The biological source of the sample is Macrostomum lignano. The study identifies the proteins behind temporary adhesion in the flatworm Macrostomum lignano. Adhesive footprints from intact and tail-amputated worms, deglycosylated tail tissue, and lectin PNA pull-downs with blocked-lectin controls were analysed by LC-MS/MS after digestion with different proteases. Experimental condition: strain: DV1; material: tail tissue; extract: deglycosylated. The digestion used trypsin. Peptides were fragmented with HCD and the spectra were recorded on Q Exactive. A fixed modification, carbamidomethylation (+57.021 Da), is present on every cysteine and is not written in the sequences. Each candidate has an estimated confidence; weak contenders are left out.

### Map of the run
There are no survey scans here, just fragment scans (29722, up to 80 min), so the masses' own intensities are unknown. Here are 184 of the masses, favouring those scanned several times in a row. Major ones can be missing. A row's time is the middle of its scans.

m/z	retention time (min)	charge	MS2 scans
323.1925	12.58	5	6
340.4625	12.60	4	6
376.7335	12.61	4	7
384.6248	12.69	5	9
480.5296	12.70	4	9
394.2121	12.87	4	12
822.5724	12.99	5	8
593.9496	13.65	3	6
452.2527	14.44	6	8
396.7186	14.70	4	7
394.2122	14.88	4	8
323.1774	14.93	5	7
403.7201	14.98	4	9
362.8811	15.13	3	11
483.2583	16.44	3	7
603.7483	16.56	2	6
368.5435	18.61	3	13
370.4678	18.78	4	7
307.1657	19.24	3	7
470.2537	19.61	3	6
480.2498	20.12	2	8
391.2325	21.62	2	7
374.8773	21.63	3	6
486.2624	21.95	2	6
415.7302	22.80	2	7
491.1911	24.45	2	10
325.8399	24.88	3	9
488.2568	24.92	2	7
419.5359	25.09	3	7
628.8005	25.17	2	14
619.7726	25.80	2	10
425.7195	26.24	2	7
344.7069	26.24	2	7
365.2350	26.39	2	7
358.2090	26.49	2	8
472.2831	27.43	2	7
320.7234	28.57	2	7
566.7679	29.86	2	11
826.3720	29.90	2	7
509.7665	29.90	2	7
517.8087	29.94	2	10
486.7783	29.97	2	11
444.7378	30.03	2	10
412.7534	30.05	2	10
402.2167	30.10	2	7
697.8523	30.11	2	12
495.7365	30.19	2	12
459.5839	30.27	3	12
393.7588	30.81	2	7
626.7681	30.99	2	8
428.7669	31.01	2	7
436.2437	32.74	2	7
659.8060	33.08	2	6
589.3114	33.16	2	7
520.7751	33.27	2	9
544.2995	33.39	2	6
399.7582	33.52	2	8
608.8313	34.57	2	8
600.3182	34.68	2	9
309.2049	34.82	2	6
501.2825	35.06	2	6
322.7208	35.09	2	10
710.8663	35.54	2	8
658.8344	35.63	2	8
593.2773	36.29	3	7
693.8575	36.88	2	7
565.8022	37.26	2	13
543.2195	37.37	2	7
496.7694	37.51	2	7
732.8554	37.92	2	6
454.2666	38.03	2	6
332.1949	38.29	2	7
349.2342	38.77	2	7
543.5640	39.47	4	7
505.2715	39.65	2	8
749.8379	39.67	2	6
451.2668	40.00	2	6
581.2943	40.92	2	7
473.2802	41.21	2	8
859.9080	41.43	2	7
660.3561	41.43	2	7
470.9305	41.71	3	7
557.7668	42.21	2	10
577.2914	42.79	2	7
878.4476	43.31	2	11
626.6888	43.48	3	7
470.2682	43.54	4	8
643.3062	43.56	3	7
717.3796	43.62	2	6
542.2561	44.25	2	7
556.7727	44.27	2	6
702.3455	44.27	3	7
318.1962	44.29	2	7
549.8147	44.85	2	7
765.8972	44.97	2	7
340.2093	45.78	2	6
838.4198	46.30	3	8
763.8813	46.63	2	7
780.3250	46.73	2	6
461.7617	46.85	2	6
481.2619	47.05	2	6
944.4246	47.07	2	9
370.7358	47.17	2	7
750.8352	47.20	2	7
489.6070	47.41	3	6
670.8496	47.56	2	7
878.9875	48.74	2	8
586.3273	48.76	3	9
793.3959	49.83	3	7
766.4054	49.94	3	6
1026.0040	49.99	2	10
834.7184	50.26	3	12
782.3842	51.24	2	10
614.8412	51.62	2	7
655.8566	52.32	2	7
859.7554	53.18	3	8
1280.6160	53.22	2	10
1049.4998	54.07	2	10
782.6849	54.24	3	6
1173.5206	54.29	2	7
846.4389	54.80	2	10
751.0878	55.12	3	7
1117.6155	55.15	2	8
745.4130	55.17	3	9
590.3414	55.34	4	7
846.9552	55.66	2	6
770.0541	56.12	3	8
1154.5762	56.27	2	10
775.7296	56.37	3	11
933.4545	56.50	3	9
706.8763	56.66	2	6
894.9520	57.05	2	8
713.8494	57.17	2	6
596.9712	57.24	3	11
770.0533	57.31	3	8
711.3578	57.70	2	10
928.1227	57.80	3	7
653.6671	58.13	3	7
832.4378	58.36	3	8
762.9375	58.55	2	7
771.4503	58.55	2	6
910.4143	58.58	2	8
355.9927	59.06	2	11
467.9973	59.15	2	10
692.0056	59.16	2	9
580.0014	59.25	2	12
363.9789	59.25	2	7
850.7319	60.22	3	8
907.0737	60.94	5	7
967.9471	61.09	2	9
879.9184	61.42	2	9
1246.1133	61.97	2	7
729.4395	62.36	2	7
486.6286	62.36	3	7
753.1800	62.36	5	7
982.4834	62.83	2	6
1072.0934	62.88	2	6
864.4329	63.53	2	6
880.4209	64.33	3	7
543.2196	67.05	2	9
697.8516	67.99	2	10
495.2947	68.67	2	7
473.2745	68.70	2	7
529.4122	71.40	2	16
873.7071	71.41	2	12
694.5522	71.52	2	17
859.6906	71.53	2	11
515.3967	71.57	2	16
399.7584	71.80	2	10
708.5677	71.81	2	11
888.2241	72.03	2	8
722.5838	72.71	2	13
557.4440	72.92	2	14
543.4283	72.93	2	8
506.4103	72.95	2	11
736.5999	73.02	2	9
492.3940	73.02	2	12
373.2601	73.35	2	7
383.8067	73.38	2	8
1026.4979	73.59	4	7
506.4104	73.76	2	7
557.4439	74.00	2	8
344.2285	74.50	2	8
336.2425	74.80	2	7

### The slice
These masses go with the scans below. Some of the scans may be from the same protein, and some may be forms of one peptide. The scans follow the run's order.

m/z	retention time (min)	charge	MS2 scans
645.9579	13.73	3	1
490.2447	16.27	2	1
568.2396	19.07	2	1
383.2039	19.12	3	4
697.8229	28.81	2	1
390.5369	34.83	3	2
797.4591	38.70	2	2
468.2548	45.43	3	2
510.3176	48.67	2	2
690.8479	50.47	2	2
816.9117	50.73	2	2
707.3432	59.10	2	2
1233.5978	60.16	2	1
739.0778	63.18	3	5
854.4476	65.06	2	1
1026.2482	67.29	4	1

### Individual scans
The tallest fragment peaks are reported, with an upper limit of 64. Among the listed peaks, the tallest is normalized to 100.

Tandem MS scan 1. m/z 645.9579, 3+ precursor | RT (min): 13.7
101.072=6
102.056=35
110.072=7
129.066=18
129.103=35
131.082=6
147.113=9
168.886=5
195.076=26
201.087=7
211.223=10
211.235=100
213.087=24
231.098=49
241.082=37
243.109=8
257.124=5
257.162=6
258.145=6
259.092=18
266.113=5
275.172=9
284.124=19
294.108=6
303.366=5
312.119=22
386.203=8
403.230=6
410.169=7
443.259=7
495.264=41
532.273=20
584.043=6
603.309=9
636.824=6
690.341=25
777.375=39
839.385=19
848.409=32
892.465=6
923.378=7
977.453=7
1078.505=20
Annotation: 101.07 imm(Q); 102.06 a(1)+; 129.07 internal AG; 129.10 y(1)-H2O+; 147.11 y(1)+; 201.09 internal EA; 231.10 a(2)+; 241.08 b(2)-H2O+; 243.11 internal AGN; 257.12 internal QQ; 257.16 y(2)-H2O+; 258.15 y(2)-NH3+; 259.09 b(2)+; 275.17 y(2)+; 312.12 b(3)-H2O+; 386.20 y(3)-NH3+; 403.23 y(3)+; 532.27 y(4)+; 603.31 y(5)+; 690.34 y(6)+; 777.38 y(7)+; 839.39 y(16)++; 848.41 y(8)+; 977.45 y(9)+; 1078.51 y(10)+
Best candidate: EEAGNDNKTEASSAEQQK - 0.99

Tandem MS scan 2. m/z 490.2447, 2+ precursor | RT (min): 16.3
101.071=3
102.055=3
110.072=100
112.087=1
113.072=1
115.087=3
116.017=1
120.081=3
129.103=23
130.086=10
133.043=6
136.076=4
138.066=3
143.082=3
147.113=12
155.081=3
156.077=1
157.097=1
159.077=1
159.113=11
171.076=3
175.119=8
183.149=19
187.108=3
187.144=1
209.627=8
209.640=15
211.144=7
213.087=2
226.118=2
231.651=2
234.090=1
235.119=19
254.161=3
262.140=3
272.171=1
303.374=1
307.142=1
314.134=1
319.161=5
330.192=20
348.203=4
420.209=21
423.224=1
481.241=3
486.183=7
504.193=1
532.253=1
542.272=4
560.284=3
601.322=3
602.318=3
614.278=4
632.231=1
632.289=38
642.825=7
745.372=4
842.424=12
Annotation: 110.07 imm(H); 129.10 y(1)-H2O+; 130.09 y(1)-NH3+; 147.11 y(1)+; 159.08 internal TG; 183.15 internal PI-CO; 211.14 internal PI; 213.09 internal PD; 235.12 b(2)+; 262.14 y(2)+; 314.13 internal PDT; 319.16 y(3)+; 330.19 b(3)-H2O+; 348.20 b(3)+; 420.21 y(4)+; 423.22 internal PIPD; 481.24 precursor-H2O++; 486.18 internal PDTGD; 542.27 b(5)-H2O+; 560.28 b(5)+; 614.28 y(6)-H2O+; 632.29 y(6)+; 745.37 y(7)+; 842.42 y(8)+
Best candidate: HPIPDTGDK - 0.99

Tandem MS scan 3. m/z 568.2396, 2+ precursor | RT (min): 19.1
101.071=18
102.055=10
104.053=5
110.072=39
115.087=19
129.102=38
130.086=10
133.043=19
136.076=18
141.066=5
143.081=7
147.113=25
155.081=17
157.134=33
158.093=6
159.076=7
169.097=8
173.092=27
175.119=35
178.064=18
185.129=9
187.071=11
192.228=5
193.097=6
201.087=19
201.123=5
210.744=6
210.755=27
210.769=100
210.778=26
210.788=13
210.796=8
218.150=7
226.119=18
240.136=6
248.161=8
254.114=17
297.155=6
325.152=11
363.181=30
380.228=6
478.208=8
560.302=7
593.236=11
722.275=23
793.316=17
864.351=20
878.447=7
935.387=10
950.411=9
Annotation: 102.06 a(1)+; 104.05 imm(M); 158.09 y(1)-NH3+; 173.09 a(2)+; 175.12 y(1)+; 201.09 b(2)+; 254.11 b(3)-H2O+; 325.15 b(4)-H2O+; 363.18 y(3)+; 478.21 y(4)+; 593.24 y(5)+; 722.28 y(6)+; 793.32 y(7)+; 864.35 y(8)+; 935.39 y(9)+
Best candidate: EAAAAEDDGMR - 0.99

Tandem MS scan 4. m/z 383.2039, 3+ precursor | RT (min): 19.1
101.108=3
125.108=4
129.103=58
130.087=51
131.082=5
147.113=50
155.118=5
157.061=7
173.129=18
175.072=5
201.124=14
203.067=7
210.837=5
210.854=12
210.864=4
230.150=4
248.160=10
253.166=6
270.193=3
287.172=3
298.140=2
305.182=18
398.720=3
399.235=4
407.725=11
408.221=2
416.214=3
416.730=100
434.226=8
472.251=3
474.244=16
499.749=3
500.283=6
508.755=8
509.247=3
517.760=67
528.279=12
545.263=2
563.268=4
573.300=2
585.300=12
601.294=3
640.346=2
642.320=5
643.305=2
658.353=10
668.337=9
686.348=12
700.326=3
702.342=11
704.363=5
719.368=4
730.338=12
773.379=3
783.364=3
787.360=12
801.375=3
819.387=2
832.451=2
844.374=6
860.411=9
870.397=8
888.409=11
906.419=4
Annotation: 101.11 imm(K); 129.10 y(1)-H2O+; 130.09 y(1)-NH3+; 147.11 y(1)+; 201.12 y(2)-NH3+; 253.17 b(2)-NH3+; 270.19 b(2)+; 287.17 y(3)-H2O+; 305.18 y(3)+; 416.21 y(4)-H2O+; 434.23 y(4)+; 508.76 y(9)-H2O++; 509.25 y(9)-NH3++; 517.76 y(9)++
Best candidate: LRLDDTESAK - 0.90

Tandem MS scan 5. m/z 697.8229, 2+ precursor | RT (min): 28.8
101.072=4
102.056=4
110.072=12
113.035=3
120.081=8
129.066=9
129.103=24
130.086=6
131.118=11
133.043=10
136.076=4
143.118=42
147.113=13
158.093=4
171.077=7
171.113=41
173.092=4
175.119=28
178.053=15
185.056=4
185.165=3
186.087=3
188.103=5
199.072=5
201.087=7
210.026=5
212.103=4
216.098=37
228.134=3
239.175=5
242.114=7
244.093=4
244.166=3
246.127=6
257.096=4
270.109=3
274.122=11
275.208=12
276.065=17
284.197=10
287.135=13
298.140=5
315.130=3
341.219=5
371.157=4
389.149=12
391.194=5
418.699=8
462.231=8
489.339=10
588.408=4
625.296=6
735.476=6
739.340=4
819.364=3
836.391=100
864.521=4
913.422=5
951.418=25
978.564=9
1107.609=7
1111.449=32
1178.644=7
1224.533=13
Annotation: 133.04 imm(C(cam)); 136.08 imm(Y); 143.12 a(2)+; 158.09 y(1)-NH3+; 171.11 b(2)+; 173.09 internal AT; 175.12 y(1)+; 212.10 internal PN; 246.13 internal IC-CO; 274.12 internal IC; 276.07 internal CD; 284.20 b(3)+; 389.15 internal ICD; 391.19 y(3)+; 418.70 y(7)++; 462.23 y(4)+; 625.30 y(5)+; 739.34 y(6)+; 819.36 y(7)-NH3+; 836.39 y(7)+; 951.42 y(8)+; 1111.45 y(9)+; 1224.53 y(10)+
Best candidate: AVICDPNYATDR - 0.99

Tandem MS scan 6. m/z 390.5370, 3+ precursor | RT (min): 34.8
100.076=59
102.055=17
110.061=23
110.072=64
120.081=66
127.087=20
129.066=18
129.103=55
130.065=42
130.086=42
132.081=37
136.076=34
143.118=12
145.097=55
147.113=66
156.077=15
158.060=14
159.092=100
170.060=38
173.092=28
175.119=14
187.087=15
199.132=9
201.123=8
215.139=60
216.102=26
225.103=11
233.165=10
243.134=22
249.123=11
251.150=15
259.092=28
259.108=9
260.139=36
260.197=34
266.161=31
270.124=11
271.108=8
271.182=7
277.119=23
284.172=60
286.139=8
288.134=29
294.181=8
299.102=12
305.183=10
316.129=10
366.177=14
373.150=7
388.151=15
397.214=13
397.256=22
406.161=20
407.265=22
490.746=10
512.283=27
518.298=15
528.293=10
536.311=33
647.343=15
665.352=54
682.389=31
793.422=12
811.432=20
Annotation: 102.06 imm(E); 110.07 imm(H); 129.10 y(1)-H2O+; 130.09 y(1)-NH3+; 145.10 a(2)+; 147.11 y(1)+; 159.09 imm(W); 173.09 b(2)+; 199.13 y(3)++; 266.16 y(2)-H2O+; 284.17 y(2)+; 286.14 internal GID; 366.18 internal DIH; 373.15 internal WEG; 397.21 y(7)-H2O++; 397.26 y(3)+; 490.75 y(8)-NH3++; 512.28 y(4)+; 682.39 y(6)+; 793.42 y(7)-H2O+; 811.43 y(7)+
Best candidate: ATWEGIDIHK - 0.99

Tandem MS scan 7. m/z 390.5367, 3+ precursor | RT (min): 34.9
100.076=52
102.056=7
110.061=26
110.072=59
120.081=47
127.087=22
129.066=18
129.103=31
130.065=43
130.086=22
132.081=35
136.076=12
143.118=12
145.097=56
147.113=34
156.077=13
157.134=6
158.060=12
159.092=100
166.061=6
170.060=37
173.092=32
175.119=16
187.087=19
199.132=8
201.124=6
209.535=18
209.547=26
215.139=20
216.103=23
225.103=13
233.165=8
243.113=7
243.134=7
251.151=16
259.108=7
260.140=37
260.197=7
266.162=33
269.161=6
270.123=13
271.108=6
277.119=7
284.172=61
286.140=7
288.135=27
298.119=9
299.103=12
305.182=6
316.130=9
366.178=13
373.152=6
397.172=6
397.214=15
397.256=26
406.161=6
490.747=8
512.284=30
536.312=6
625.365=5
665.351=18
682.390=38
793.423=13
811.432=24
The same precursor as scan 6 and at about the same time. The peaks in common include that scan's b(2)+, y(1)+, y(2)+, y(3)+, y(3)++, y(4)+, y(6)+ and y(7)+.
Annotation: 102.06 imm(E); 110.07 imm(H); 129.10 y(1)-H2O+; 130.09 y(1)-NH3+; 145.10 a(2)+; 147.11 y(1)+; 159.09 imm(W); 173.09 b(2)+; 199.13 y(3)++; 251.15 internal IH; 260.14 internal TW-CO; 266.16 y(2)-H2O+; 270.12 internal TW-H2O; 284.17 y(2)+; 286.14 internal GID; 288.14 internal TW; 298.12 internal WE-H2O; 316.13 internal WE; 366.18 internal DIH; 373.15 internal WEG; 397.21 y(7)-H2O++; 397.26 y(3)+; 490.75 y(8)-NH3++; 512.28 y(4)+; 625.37 y(5)+; 682.39 y(6)+; 793.42 y(7)-H2O+; 811.43 y(7)+
Best candidate: ATWEGIDIHK - 0.99

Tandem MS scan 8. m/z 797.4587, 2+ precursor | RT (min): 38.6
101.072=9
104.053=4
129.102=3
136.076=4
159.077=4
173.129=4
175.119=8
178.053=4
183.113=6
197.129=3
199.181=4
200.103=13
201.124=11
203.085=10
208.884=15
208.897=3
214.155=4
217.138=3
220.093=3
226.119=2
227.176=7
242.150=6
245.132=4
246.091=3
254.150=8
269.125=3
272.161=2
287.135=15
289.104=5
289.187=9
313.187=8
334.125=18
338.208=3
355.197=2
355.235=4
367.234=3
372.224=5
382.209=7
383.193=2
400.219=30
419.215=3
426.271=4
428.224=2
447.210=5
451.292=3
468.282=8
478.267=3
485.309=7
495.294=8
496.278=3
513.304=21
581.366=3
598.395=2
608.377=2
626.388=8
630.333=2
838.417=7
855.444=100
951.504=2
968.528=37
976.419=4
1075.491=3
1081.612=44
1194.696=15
Annotation: 101.07 imm(Q); 159.08 internal SA; 173.13 a(2)+; 175.12 y(1)+; 183.11 b(2)-H2O+; 199.18 internal II-CO; 200.10 internal AQ; 201.12 b(2)+; 214.16 internal QI-CO; 226.12 internal PQ; 227.18 internal II; 242.15 internal QI; 254.15 b(3)-H2O+; 269.13 internal SAQ-H2O; 272.16 b(3)+; 287.14 internal SAQ; 313.19 internal AQI; 355.24 internal QII; 372.22 a(4)+; 382.21 b(4)-H2O+; 383.19 b(4)-NH3+; 400.22 b(4)+; 426.27 internal AQII; 428.22 y(7)++; 485.31 a(5)+; 495.29 b(5)-H2O+; 496.28 b(5)-NH3+; 513.30 b(5)+; 598.40 a(6)+; 608.38 b(6)-H2O+; 626.39 b(6)+; 630.33 y(5)+; 838.42 y(7)-NH3+; 855.44 y(7)+; 951.50 y(8)-NH3+; 968.53 y(8)+; 1081.61 y(9)+; 1194.70 y(10)+
Best candidate: LSAQIIIPQNQVNR - 0.99

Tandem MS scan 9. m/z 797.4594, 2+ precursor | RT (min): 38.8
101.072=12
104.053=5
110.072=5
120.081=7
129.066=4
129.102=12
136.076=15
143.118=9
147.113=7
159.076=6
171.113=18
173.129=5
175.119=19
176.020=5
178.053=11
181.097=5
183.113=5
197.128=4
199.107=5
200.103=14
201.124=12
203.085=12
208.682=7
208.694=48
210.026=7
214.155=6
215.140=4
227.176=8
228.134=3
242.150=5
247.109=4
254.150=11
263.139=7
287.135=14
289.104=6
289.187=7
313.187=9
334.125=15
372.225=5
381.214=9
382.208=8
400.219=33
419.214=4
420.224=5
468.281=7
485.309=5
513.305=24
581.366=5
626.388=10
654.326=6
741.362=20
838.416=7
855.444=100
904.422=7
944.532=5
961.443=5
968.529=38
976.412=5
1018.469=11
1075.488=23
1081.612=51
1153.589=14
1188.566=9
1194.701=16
Same precursor as scan 8 and at about the same time. Shared peaks include that scan's b(4)+, b(5)+, b(6)+, y(1)+, y(7)+, y(8)+, y(9)+ and y(10)+.
Annotation: 101.07 imm(Q); 159.08 internal SA; 173.13 a(2)+; 175.12 y(1)+; 183.11 b(2)-H2O+; 200.10 internal AQ; 201.12 b(2)+; 214.16 internal QI-CO; 227.18 internal II; 228.13 internal QV; 242.15 internal QI; 254.15 b(3)-H2O+; 287.14 internal SAQ; 313.19 internal AQI; 372.23 a(4)+; 382.21 b(4)-H2O+; 400.22 b(4)+; 485.31 a(5)+; 513.31 b(5)+; 626.39 b(6)+; 741.36 y(6)-NH3+; 838.42 y(7)-NH3+; 855.44 y(7)+; 968.53 y(8)+; 1081.61 y(9)+; 1194.70 y(10)+
Best candidate: LSAQIIIPQNQVNR - 0.90

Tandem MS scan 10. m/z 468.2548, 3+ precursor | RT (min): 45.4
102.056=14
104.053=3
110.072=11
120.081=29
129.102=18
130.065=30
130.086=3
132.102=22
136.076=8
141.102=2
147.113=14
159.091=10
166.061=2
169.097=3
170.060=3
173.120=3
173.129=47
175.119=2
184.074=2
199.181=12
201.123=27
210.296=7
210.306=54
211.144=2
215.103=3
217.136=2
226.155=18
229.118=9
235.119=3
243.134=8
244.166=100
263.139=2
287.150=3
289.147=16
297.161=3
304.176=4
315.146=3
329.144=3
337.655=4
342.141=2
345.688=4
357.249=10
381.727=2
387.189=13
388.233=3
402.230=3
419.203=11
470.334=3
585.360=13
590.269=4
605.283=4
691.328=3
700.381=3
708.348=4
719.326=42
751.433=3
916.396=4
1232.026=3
Annotation: 120.08 imm(F); 129.10 y(1)-H2O+; 130.09 y(1)-NH3+; 147.11 y(1)+; 159.09 imm(W); 226.16 y(2)-H2O+; 244.17 y(2)+; 287.15 b(2)-NH3+; 304.18 b(2)+; 329.14 internal NVD; 357.25 y(3)+; 419.20 b(3)+; 470.33 y(4)+; 585.36 y(5)+; 605.28 b(4)+; 691.33 a(5)+; 719.33 b(5)+; 916.40 b(7)-NH3+
Best candidate: FRDWNVDLIPK - 0.99

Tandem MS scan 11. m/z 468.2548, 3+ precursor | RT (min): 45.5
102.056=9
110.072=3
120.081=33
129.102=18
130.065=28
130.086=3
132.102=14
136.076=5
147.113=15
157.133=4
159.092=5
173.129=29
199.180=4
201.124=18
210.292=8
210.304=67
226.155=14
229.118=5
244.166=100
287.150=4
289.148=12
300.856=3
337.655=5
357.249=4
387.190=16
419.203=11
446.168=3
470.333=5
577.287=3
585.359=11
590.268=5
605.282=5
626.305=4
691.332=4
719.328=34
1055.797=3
Same precursor as scan 10 and at about the same time. Shared peaks include that scan's b(3)+, b(4)+, b(5)+, y(1)+, y(2)+, y(3)+, y(4)+ and y(5)+.
Annotation: 120.08 imm(F); 129.10 y(1)-H2O+; 130.09 y(1)-NH3+; 147.11 y(1)+; 159.09 imm(W); 201.12 internal DL-CO; 226.16 y(2)-H2O+; 229.12 internal DL; 244.17 y(2)+; 287.15 b(2)-NH3+; 357.25 y(3)+; 419.20 b(3)+; 470.33 y(4)+; 577.29 a(4)+; 585.36 y(5)+; 605.28 b(4)+; 691.33 a(5)+; 719.33 b(5)+
Best candidate: FRDWNVDLIPK - 0.99

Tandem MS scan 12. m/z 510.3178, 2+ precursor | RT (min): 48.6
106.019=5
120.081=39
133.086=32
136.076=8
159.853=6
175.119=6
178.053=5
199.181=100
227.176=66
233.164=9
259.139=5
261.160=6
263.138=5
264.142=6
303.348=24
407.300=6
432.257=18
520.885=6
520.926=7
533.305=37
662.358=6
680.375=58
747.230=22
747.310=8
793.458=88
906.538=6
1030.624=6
Annotation: 120.08 imm(F); 175.12 y(1)+; 199.18 a(2)+; 227.18 b(2)+; 233.16 internal LF-CO; 259.14 y(2)-NH3+; 261.16 internal LF; 432.26 y(4)+; 533.31 y(5)+; 662.36 y(6)-H2O+; 680.38 y(6)+; 793.46 y(7)+; 906.54 y(8)+
Best candidate: LLLFTGVTR - 0.99

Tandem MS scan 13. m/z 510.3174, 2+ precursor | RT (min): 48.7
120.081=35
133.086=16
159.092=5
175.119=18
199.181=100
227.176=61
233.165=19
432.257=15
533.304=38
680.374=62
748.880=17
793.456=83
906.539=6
The same precursor as scan 12 and at about the same time. The peaks in common include that scan's b(2)+, y(1)+, y(4)+, y(5)+, y(6)+, y(7)+ and y(8)+.
Annotation: 120.08 imm(F); 175.12 y(1)+; 199.18 a(2)+; 227.18 b(2)+; 432.26 y(4)+; 533.30 y(5)+; 680.37 y(6)+; 793.46 y(7)+; 906.54 y(8)+
Best candidate: LLLFTGVTR - 0.99

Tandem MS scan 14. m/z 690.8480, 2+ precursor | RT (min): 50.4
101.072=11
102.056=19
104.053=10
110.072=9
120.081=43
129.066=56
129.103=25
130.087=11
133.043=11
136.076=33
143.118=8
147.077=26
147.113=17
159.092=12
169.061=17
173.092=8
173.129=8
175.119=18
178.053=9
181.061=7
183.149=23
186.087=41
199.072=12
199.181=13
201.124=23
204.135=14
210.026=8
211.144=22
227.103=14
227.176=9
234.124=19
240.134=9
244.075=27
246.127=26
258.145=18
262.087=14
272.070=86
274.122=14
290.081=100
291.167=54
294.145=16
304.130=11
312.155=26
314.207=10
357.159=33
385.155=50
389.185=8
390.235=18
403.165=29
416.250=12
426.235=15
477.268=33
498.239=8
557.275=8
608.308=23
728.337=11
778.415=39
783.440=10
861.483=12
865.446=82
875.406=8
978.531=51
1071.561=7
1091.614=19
Annotation: 102.06 a(1)+; 104.05 imm(M); 129.10 y(1)-H2O+; 130.09 y(1)-NH3+; 133.04 imm(C(cam)); 147.11 y(1)+; 173.13 internal LS-CO; 199.18 internal IL-CO; 201.12 internal LS; 204.14 y(2)+; 227.18 internal IL; 240.13 internal LSG-H2O; 246.13 internal CI-CO; 258.15 internal LSG; 262.09 a(2)+; 272.07 b(2)-H2O+; 274.12 internal CI; 290.08 b(2)+; 291.17 y(3)+; 314.21 internal ILS; 385.16 b(3)-H2O+; 389.19 internal SGLM; 390.24 y(4)+; 403.17 b(3)+; 477.27 y(5)+; 498.24 b(4)-H2O+; 608.31 y(6)+; 778.42 y(8)+; 865.45 y(9)+; 978.53 y(10)+; 1091.61 y(11)+
Best candidate: ECILSGLMSVSGK - 0.99

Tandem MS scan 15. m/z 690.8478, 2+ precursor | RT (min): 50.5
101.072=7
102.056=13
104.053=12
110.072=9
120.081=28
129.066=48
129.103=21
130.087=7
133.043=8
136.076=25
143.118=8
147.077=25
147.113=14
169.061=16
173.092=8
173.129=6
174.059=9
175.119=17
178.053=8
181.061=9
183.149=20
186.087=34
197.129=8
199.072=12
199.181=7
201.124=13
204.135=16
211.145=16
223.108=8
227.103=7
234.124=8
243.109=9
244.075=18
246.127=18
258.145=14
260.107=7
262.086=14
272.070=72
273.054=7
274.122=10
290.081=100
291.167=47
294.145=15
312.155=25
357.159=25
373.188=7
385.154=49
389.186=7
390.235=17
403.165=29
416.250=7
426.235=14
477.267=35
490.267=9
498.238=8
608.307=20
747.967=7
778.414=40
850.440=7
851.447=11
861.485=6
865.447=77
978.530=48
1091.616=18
The same precursor as scan 14 and at about the same time. The peaks in common include scan 14's y(3)+, y(4)+, y(5)+, y(6)+, y(8)+, y(9)+, y(10)+ and y(11)+.
Annotation: 102.06 a(1)+; 104.05 imm(M); 129.10 y(1)-H2O+; 130.09 y(1)-NH3+; 133.04 imm(C(cam)); 147.11 y(1)+; 173.13 internal LS-CO; 201.12 internal LS; 204.14 y(2)+; 246.13 internal CI-CO; 258.15 internal LSG; 262.09 a(2)+; 272.07 b(2)-H2O+; 274.12 internal CI; 290.08 b(2)+; 291.17 y(3)+; 385.15 b(3)-H2O+; 389.19 internal SGLM; 390.24 y(4)+; 403.17 b(3)+; 477.27 y(5)+; 498.24 b(4)-H2O+; 608.31 y(6)+; 778.41 y(8)+; 865.45 y(9)+; 978.53 y(10)+; 1091.62 y(11)+
Best candidate: ECILSGLMSVSGK - 0.99

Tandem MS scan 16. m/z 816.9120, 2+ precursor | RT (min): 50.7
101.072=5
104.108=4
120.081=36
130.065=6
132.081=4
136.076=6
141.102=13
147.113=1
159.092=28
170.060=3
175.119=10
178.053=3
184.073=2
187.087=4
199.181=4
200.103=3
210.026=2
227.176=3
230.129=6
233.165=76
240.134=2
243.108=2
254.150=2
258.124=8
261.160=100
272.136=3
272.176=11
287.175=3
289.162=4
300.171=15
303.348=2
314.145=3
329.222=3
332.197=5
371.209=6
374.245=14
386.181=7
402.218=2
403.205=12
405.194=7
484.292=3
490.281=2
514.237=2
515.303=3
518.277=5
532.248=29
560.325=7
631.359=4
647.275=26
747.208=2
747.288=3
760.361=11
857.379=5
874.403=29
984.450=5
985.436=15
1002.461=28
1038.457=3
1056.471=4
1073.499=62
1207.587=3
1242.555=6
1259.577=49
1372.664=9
Annotation: 101.07 imm(Q); 120.08 imm(F); 159.09 imm(W); 175.12 y(1)+; 199.18 internal LI-CO; 200.10 internal AQ; 227.18 internal LI; 230.13 internal WA-CO; 233.17 a(2)+; 243.11 internal QN; 258.12 internal WA; 261.16 b(2)+; 272.14 y(2)-NH3+; 272.18 internal IW-CO; 289.16 y(2)+; 300.17 internal IW; 314.15 internal AQN; 371.21 internal IWA; 374.25 b(3)+; 386.18 y(3)-NH3+; 403.21 y(3)+; 484.29 internal LIWA; 514.24 y(4)-H2O+; 532.25 y(4)+; 560.33 b(4)+; 631.36 b(5)+; 647.28 y(5)+; 760.36 y(6)+; 857.38 y(7)-NH3+; 874.40 y(7)+; 984.45 y(8)-H2O+; 985.44 y(8)-NH3+; 1002.46 y(8)+; 1056.47 y(9)-NH3+; 1073.50 y(9)+; 1242.56 y(10)-NH3+; 1259.58 y(10)+; 1372.66 y(11)+
Best candidate: FLIWAQNIDENNR - 0.99

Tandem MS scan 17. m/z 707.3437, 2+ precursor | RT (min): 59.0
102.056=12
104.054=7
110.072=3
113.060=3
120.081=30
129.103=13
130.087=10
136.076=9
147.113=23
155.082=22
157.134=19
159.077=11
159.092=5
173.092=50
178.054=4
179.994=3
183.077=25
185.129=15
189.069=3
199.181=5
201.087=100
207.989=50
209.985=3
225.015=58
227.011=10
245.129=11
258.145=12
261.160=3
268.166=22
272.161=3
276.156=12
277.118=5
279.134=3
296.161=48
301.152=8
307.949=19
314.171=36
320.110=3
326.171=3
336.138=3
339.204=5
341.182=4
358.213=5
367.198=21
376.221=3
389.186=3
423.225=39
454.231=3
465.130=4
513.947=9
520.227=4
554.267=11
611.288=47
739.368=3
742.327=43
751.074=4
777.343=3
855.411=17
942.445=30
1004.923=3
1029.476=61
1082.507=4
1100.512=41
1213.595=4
Annotation: 102.06 a(1)+; 104.05 imm(M); 120.08 imm(F); 129.10 y(1)-H2O+; 130.09 y(1)-NH3+; 147.11 y(1)+; 157.13 internal AL-CO; 159.08 internal AS; 173.09 a(2)+; 183.08 b(2)-H2O+; 185.13 internal AL; 189.07 internal MG; 201.09 b(2)+; 258.15 y(2)-H2O+; 272.16 internal LAS; 276.16 y(2)+; 277.12 internal FE; 296.16 b(3)-H2O+; 314.17 b(3)+; 320.11 internal MGM; 336.14 internal GMF; 367.20 b(4)-H2O+; 389.19 internal SLMG; 423.23 y(3)+; 454.23 b(5)-H2O+; 554.27 y(4)+; 611.29 y(5)+; 742.33 y(6)+; 855.41 y(7)+; 942.45 y(8)+; 1029.48 y(9)+; 1082.51 y(10)-H2O+; 1100.51 y(10)+; 1213.60 y(11)+
Best candidate: EALASSLMGMFEK - 0.99

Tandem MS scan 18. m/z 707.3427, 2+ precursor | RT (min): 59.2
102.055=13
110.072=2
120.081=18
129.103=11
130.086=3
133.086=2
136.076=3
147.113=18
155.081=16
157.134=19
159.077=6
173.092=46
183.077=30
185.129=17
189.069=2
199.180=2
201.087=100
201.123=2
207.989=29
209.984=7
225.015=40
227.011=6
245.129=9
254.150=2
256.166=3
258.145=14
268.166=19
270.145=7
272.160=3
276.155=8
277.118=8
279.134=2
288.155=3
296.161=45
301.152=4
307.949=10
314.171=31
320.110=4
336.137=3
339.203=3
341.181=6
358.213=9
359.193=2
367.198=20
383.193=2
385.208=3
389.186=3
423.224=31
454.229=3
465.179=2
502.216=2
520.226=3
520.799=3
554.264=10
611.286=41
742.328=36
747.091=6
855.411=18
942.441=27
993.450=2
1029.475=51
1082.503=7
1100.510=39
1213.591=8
The same precursor as scan 17 and at about the same time. Shared peaks include that scan's y(4)+, y(5)+, y(6)+, y(7)+, y(8)+, y(9)+, y(10)+ and y(11)+.
Annotation: 102.06 a(1)+; 120.08 imm(F); 129.10 y(1)-H2O+; 130.09 y(1)-NH3+; 147.11 y(1)+; 157.13 internal AL-CO; 159.08 internal AS; 173.09 a(2)+; 183.08 b(2)-H2O+; 185.13 internal AL; 189.07 internal MG; 201.09 b(2)+; 201.12 internal SL; 254.15 internal LAS-H2O; 256.17 internal ALA; 258.15 y(2)-H2O+; 270.15 internal SSL-H2O; 272.16 internal LAS; 276.16 y(2)+; 277.12 internal FE; 288.16 internal SSL; 296.16 b(3)-H2O+; 314.17 b(3)+; 320.11 internal MGM; 336.14 internal GMF; 359.19 internal LASS; 367.20 b(4)-H2O+; 385.21 b(4)+; 389.19 internal SLMG; 423.22 y(3)+; 454.23 b(5)-H2O+; 465.18 internal GMFE; 554.26 y(4)+; 611.29 y(5)+; 742.33 y(6)+; 855.41 y(7)+; 942.44 y(8)+; 1029.48 y(9)+; 1082.50 y(10)-H2O+; 1100.51 y(10)+; 1213.59 y(11)+
Best candidate: EALASSLMGMFEK - 0.99

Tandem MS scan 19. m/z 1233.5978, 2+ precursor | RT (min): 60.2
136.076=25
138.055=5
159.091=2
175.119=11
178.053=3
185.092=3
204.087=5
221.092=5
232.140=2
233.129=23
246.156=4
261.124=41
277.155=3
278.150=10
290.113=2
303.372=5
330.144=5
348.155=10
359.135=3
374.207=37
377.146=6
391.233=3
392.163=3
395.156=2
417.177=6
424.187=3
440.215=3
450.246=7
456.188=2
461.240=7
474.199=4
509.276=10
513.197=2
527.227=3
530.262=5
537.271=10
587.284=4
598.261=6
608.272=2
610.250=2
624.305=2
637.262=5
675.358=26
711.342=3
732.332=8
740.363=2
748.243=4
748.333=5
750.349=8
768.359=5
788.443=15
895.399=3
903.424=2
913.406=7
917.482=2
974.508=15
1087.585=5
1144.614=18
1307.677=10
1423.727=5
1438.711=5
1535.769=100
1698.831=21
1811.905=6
Annotation: 136.08 imm(Y); 175.12 y(1)+; 185.09 internal SP; 221.09 b(2)+; 233.13 internal PY-CO; 246.16 y(2)+; 261.12 internal PY; 277.16 internal YL; 290.11 b(3)-H2O+; 330.14 internal SPY-H2O; 348.16 internal SPY; 374.21 internal PYL; 377.15 b(4)-H2O+; 392.16 internal YPM; 395.16 b(4)+; 440.22 internal YLY; 450.25 y(4)+; 461.24 internal SPYL; 474.20 b(5)-H2O+; 537.27 internal PYLY; 637.26 b(6)-H2O+; 675.36 y(6)+; 711.34 y(13)-NH3++; 740.36 a(7)+; 750.35 b(7)-H2O+; 768.36 b(7)+; 788.44 y(7)+; 913.41 b(8)-H2O+; 917.48 y(8)+; 974.51 y(9)+; 1087.59 y(10)+; 1144.61 y(11)+; 1307.68 y(12)+; 1438.71 y(13)+; 1535.77 y(14)+; 1698.83 y(15)+; 1811.91 y(16)+
Best candidate: YGSSPYLYPMYGLGELPQGFAR - 0.99

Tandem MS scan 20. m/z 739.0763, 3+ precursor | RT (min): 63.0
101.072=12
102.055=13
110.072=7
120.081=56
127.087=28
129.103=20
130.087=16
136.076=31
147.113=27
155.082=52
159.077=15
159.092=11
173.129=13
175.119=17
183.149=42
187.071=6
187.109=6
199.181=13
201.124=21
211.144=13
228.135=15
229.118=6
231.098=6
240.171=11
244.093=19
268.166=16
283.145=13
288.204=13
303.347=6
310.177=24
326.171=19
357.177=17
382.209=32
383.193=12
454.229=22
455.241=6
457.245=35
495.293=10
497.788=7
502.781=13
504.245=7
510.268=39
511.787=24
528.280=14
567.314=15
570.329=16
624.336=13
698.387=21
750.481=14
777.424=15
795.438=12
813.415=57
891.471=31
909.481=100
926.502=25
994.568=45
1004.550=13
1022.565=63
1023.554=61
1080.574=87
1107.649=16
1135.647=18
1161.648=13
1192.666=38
Annotation: 101.07 imm(Q); 102.06 a(1)+; 120.08 imm(F); 127.09 internal PG-CO; 129.10 y(1)-H2O+; 130.09 y(1)-NH3+; 136.08 imm(Y); 147.11 y(1)+; 155.08 internal PG; 183.15 internal PI-CO; 201.12 internal ID-CO; 211.14 internal PI; 228.14 internal LN; 229.12 internal ID; 231.10 a(2)+; 244.09 internal DQ; 268.17 internal PGL; 310.18 y(2)+; 326.17 internal PID; 357.18 internal IDQ; 382.21 internal PGLN; 383.19 internal GPID; 454.23 internal PIDQ; 455.24 b(8)++; 457.25 y(3)+; 495.29 internal PGLNL; 502.78 b(9)-H2O++; 504.25 internal DQIF; 510.27 b(4)-H2O+; 511.79 b(9)++; 528.28 b(4)+; 567.31 internal PIDQI; 570.33 y(4)+; 698.39 y(5)+; 777.42 b(7)-H2O+; 795.44 b(7)+; 813.42 y(6)+; 891.47 b(8)-H2O+; 909.48 b(8)+; 926.50 y(7)+; 994.57 a(9)+; 1004.55 b(9)-H2O+; 1022.57 b(9)+; 1023.55 y(8)+; 1080.57 y(9)+; 1107.65 a(10)+; 1135.65 b(10)+; 1192.67 b(11)+
Best candidate: EELRPGLNLLGPIDQIFYK - 0.99

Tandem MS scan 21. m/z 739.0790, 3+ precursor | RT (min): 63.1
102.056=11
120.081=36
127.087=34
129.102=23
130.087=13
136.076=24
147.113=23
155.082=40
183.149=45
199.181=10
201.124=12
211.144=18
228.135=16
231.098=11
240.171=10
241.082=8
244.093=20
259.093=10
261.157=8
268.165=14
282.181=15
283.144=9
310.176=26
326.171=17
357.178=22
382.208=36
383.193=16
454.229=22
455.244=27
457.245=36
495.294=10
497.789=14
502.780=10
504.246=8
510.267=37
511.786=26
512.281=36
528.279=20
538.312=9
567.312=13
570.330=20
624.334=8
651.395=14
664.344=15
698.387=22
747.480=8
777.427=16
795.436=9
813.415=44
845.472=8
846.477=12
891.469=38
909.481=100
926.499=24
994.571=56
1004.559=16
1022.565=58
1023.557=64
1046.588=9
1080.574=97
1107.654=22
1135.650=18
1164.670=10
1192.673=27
The same precursor as scan 20 and at about the same time. Shared peaks include scan 20's y(2)+, y(3)+, y(4)+, y(5)+, y(6)+, y(7)+, y(8)+ and y(9)+.
Annotation: 102.06 a(1)+; 120.08 imm(F); 127.09 internal PG-CO; 129.10 y(1)-H2O+; 130.09 y(1)-NH3+; 136.08 imm(Y); 147.11 y(1)+; 155.08 internal PG; 183.15 internal PI-CO; 211.14 internal PI; 228.14 internal LN; 231.10 a(2)+; 241.08 b(2)-H2O+; 244.09 internal DQ; 259.09 b(2)+; 268.17 internal PGL; 310.18 y(2)+; 326.17 internal PID; 357.18 internal IDQ; 382.21 internal PGLN; 383.19 internal GPID; 454.23 internal PIDQ; 455.24 b(8)++; 457.25 y(3)+; 495.29 internal PGLNL; 502.78 b(9)-H2O++; 504.25 internal DQIF; 510.27 b(4)-H2O+; 511.79 b(9)++; 512.28 y(8)++; 528.28 b(4)+; 567.31 internal PIDQI; 570.33 y(4)+; 664.34 b(6)-H2O+; 698.39 y(5)+; 777.43 b(7)-H2O+; 795.44 b(7)+; 813.42 y(6)+; 891.47 b(8)-H2O+; 909.48 b(8)+; 926.50 y(7)+; 994.57 a(9)+; 1004.56 b(9)-H2O+; 1022.57 b(9)+; 1023.56 y(8)+; 1080.57 y(9)+; 1107.65 a(10)+; 1135.65 b(10)+; 1164.67 a(11)+; 1192.67 b(11)+
Best candidate: EELRPGLNLLGPIDQIFYK - 0.99

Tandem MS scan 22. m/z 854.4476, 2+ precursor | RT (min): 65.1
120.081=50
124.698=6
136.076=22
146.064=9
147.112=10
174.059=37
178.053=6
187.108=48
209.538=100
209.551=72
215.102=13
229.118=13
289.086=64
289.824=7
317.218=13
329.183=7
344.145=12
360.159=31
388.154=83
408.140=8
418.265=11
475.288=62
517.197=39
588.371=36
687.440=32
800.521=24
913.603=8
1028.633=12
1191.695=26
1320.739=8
Annotation: 136.08 imm(Y); 146.06 a(1)+; 147.11 y(1)+; 174.06 b(1)+; 187.11 internal DV-CO; 215.10 internal DV; 229.12 internal VE; 289.09 b(2)+; 317.22 y(3)+; 329.18 internal LGTG; 344.15 internal DVE; 360.16 a(3)+; 388.15 b(3)+; 408.14 internal EYD; 418.27 y(4)+; 475.29 y(5)+; 517.20 b(4)+; 588.37 y(6)+; 687.44 y(7)+; 800.52 y(8)+; 913.60 y(9)+; 1028.63 y(10)+; 1191.70 y(11)+; 1320.74 y(12)+
Best candidate: (+42.01)-MDVEYDIIVLGTGLK - 0.99

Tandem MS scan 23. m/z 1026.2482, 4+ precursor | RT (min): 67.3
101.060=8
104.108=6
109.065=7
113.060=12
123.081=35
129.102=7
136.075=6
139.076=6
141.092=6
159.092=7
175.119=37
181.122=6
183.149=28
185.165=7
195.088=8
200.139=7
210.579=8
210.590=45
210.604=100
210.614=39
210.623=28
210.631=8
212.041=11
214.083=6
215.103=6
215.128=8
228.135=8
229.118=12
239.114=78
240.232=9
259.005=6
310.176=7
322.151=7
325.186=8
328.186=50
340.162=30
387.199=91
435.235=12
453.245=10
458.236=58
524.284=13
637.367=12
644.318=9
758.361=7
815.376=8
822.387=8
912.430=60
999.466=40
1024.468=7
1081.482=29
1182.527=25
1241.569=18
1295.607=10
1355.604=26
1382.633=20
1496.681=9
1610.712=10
Annotation: -
Best candidate: unidentified

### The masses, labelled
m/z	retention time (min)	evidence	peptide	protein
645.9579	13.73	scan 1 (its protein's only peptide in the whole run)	EEAGNDNKTEASSAEQQK	RRM domain-containing protein (A0A267GE69) (rests on one peptide)
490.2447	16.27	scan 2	HPIPDTGDK	Uncharacterized protein (A0A267FLR4)
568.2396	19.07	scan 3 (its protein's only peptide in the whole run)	EAAAAEDDGMR	Renin receptor-like C-terminal transmembrane spanning segment domain-containing protein (A0A267G5G4) (rests on one peptide)
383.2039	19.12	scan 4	LRLDDTESAK	-
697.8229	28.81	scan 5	AVICDPNYATDR	Uncharacterized protein (A0A267FLR4)
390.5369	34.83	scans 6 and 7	ATWEGIDIHK	Uncharacterized protein (A0A267FLR4)
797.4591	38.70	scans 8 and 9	LSAQIIIPQNQVNR	Uncharacterized protein (A0A267FLR4)
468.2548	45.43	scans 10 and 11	FRDWNVDLIPK	Uncharacterized protein (A0A267FLR4)
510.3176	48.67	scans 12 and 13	LLLFTGVTR	Uncharacterized protein (A0A267FLR4)
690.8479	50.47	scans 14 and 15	ECILSGLMSVSGK	Uncharacterized protein (A0A267FLR4)
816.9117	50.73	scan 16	FLIWAQNIDENNR	Uncharacterized protein (A0A267FLR4)
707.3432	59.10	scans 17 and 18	EALASSLMGMFEK	Uncharacterized protein (A0A267FLR4)
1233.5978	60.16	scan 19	YGSSPYLYPMYGLGELPQGFAR	Uncharacterized protein (A0A267FLR4)
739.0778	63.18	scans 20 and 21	EELRPGLNLLGPIDQIFYK	Uncharacterized protein (A0A267FLR4)
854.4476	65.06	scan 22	(+42.01)-MDVEYDIIVLGTGLK	Uncharacterized protein (A0A267FLR4)
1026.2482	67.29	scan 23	no label	-

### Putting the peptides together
- Scans 2, 5, 6, 7, 8, 9, 10, 11, 12, 13, 14, 15, 16, 17, 18, 19, 20, 21 and 22: 12 peptides of Uncharacterized protein (BOX15_Mlig017167g1, A0A267FLR4). These scans cover residues 1-28, 68-78, 89-97, 124-136, 142-164, 218-239, 279-290, 306-328 and 364-382 of its 444 residues.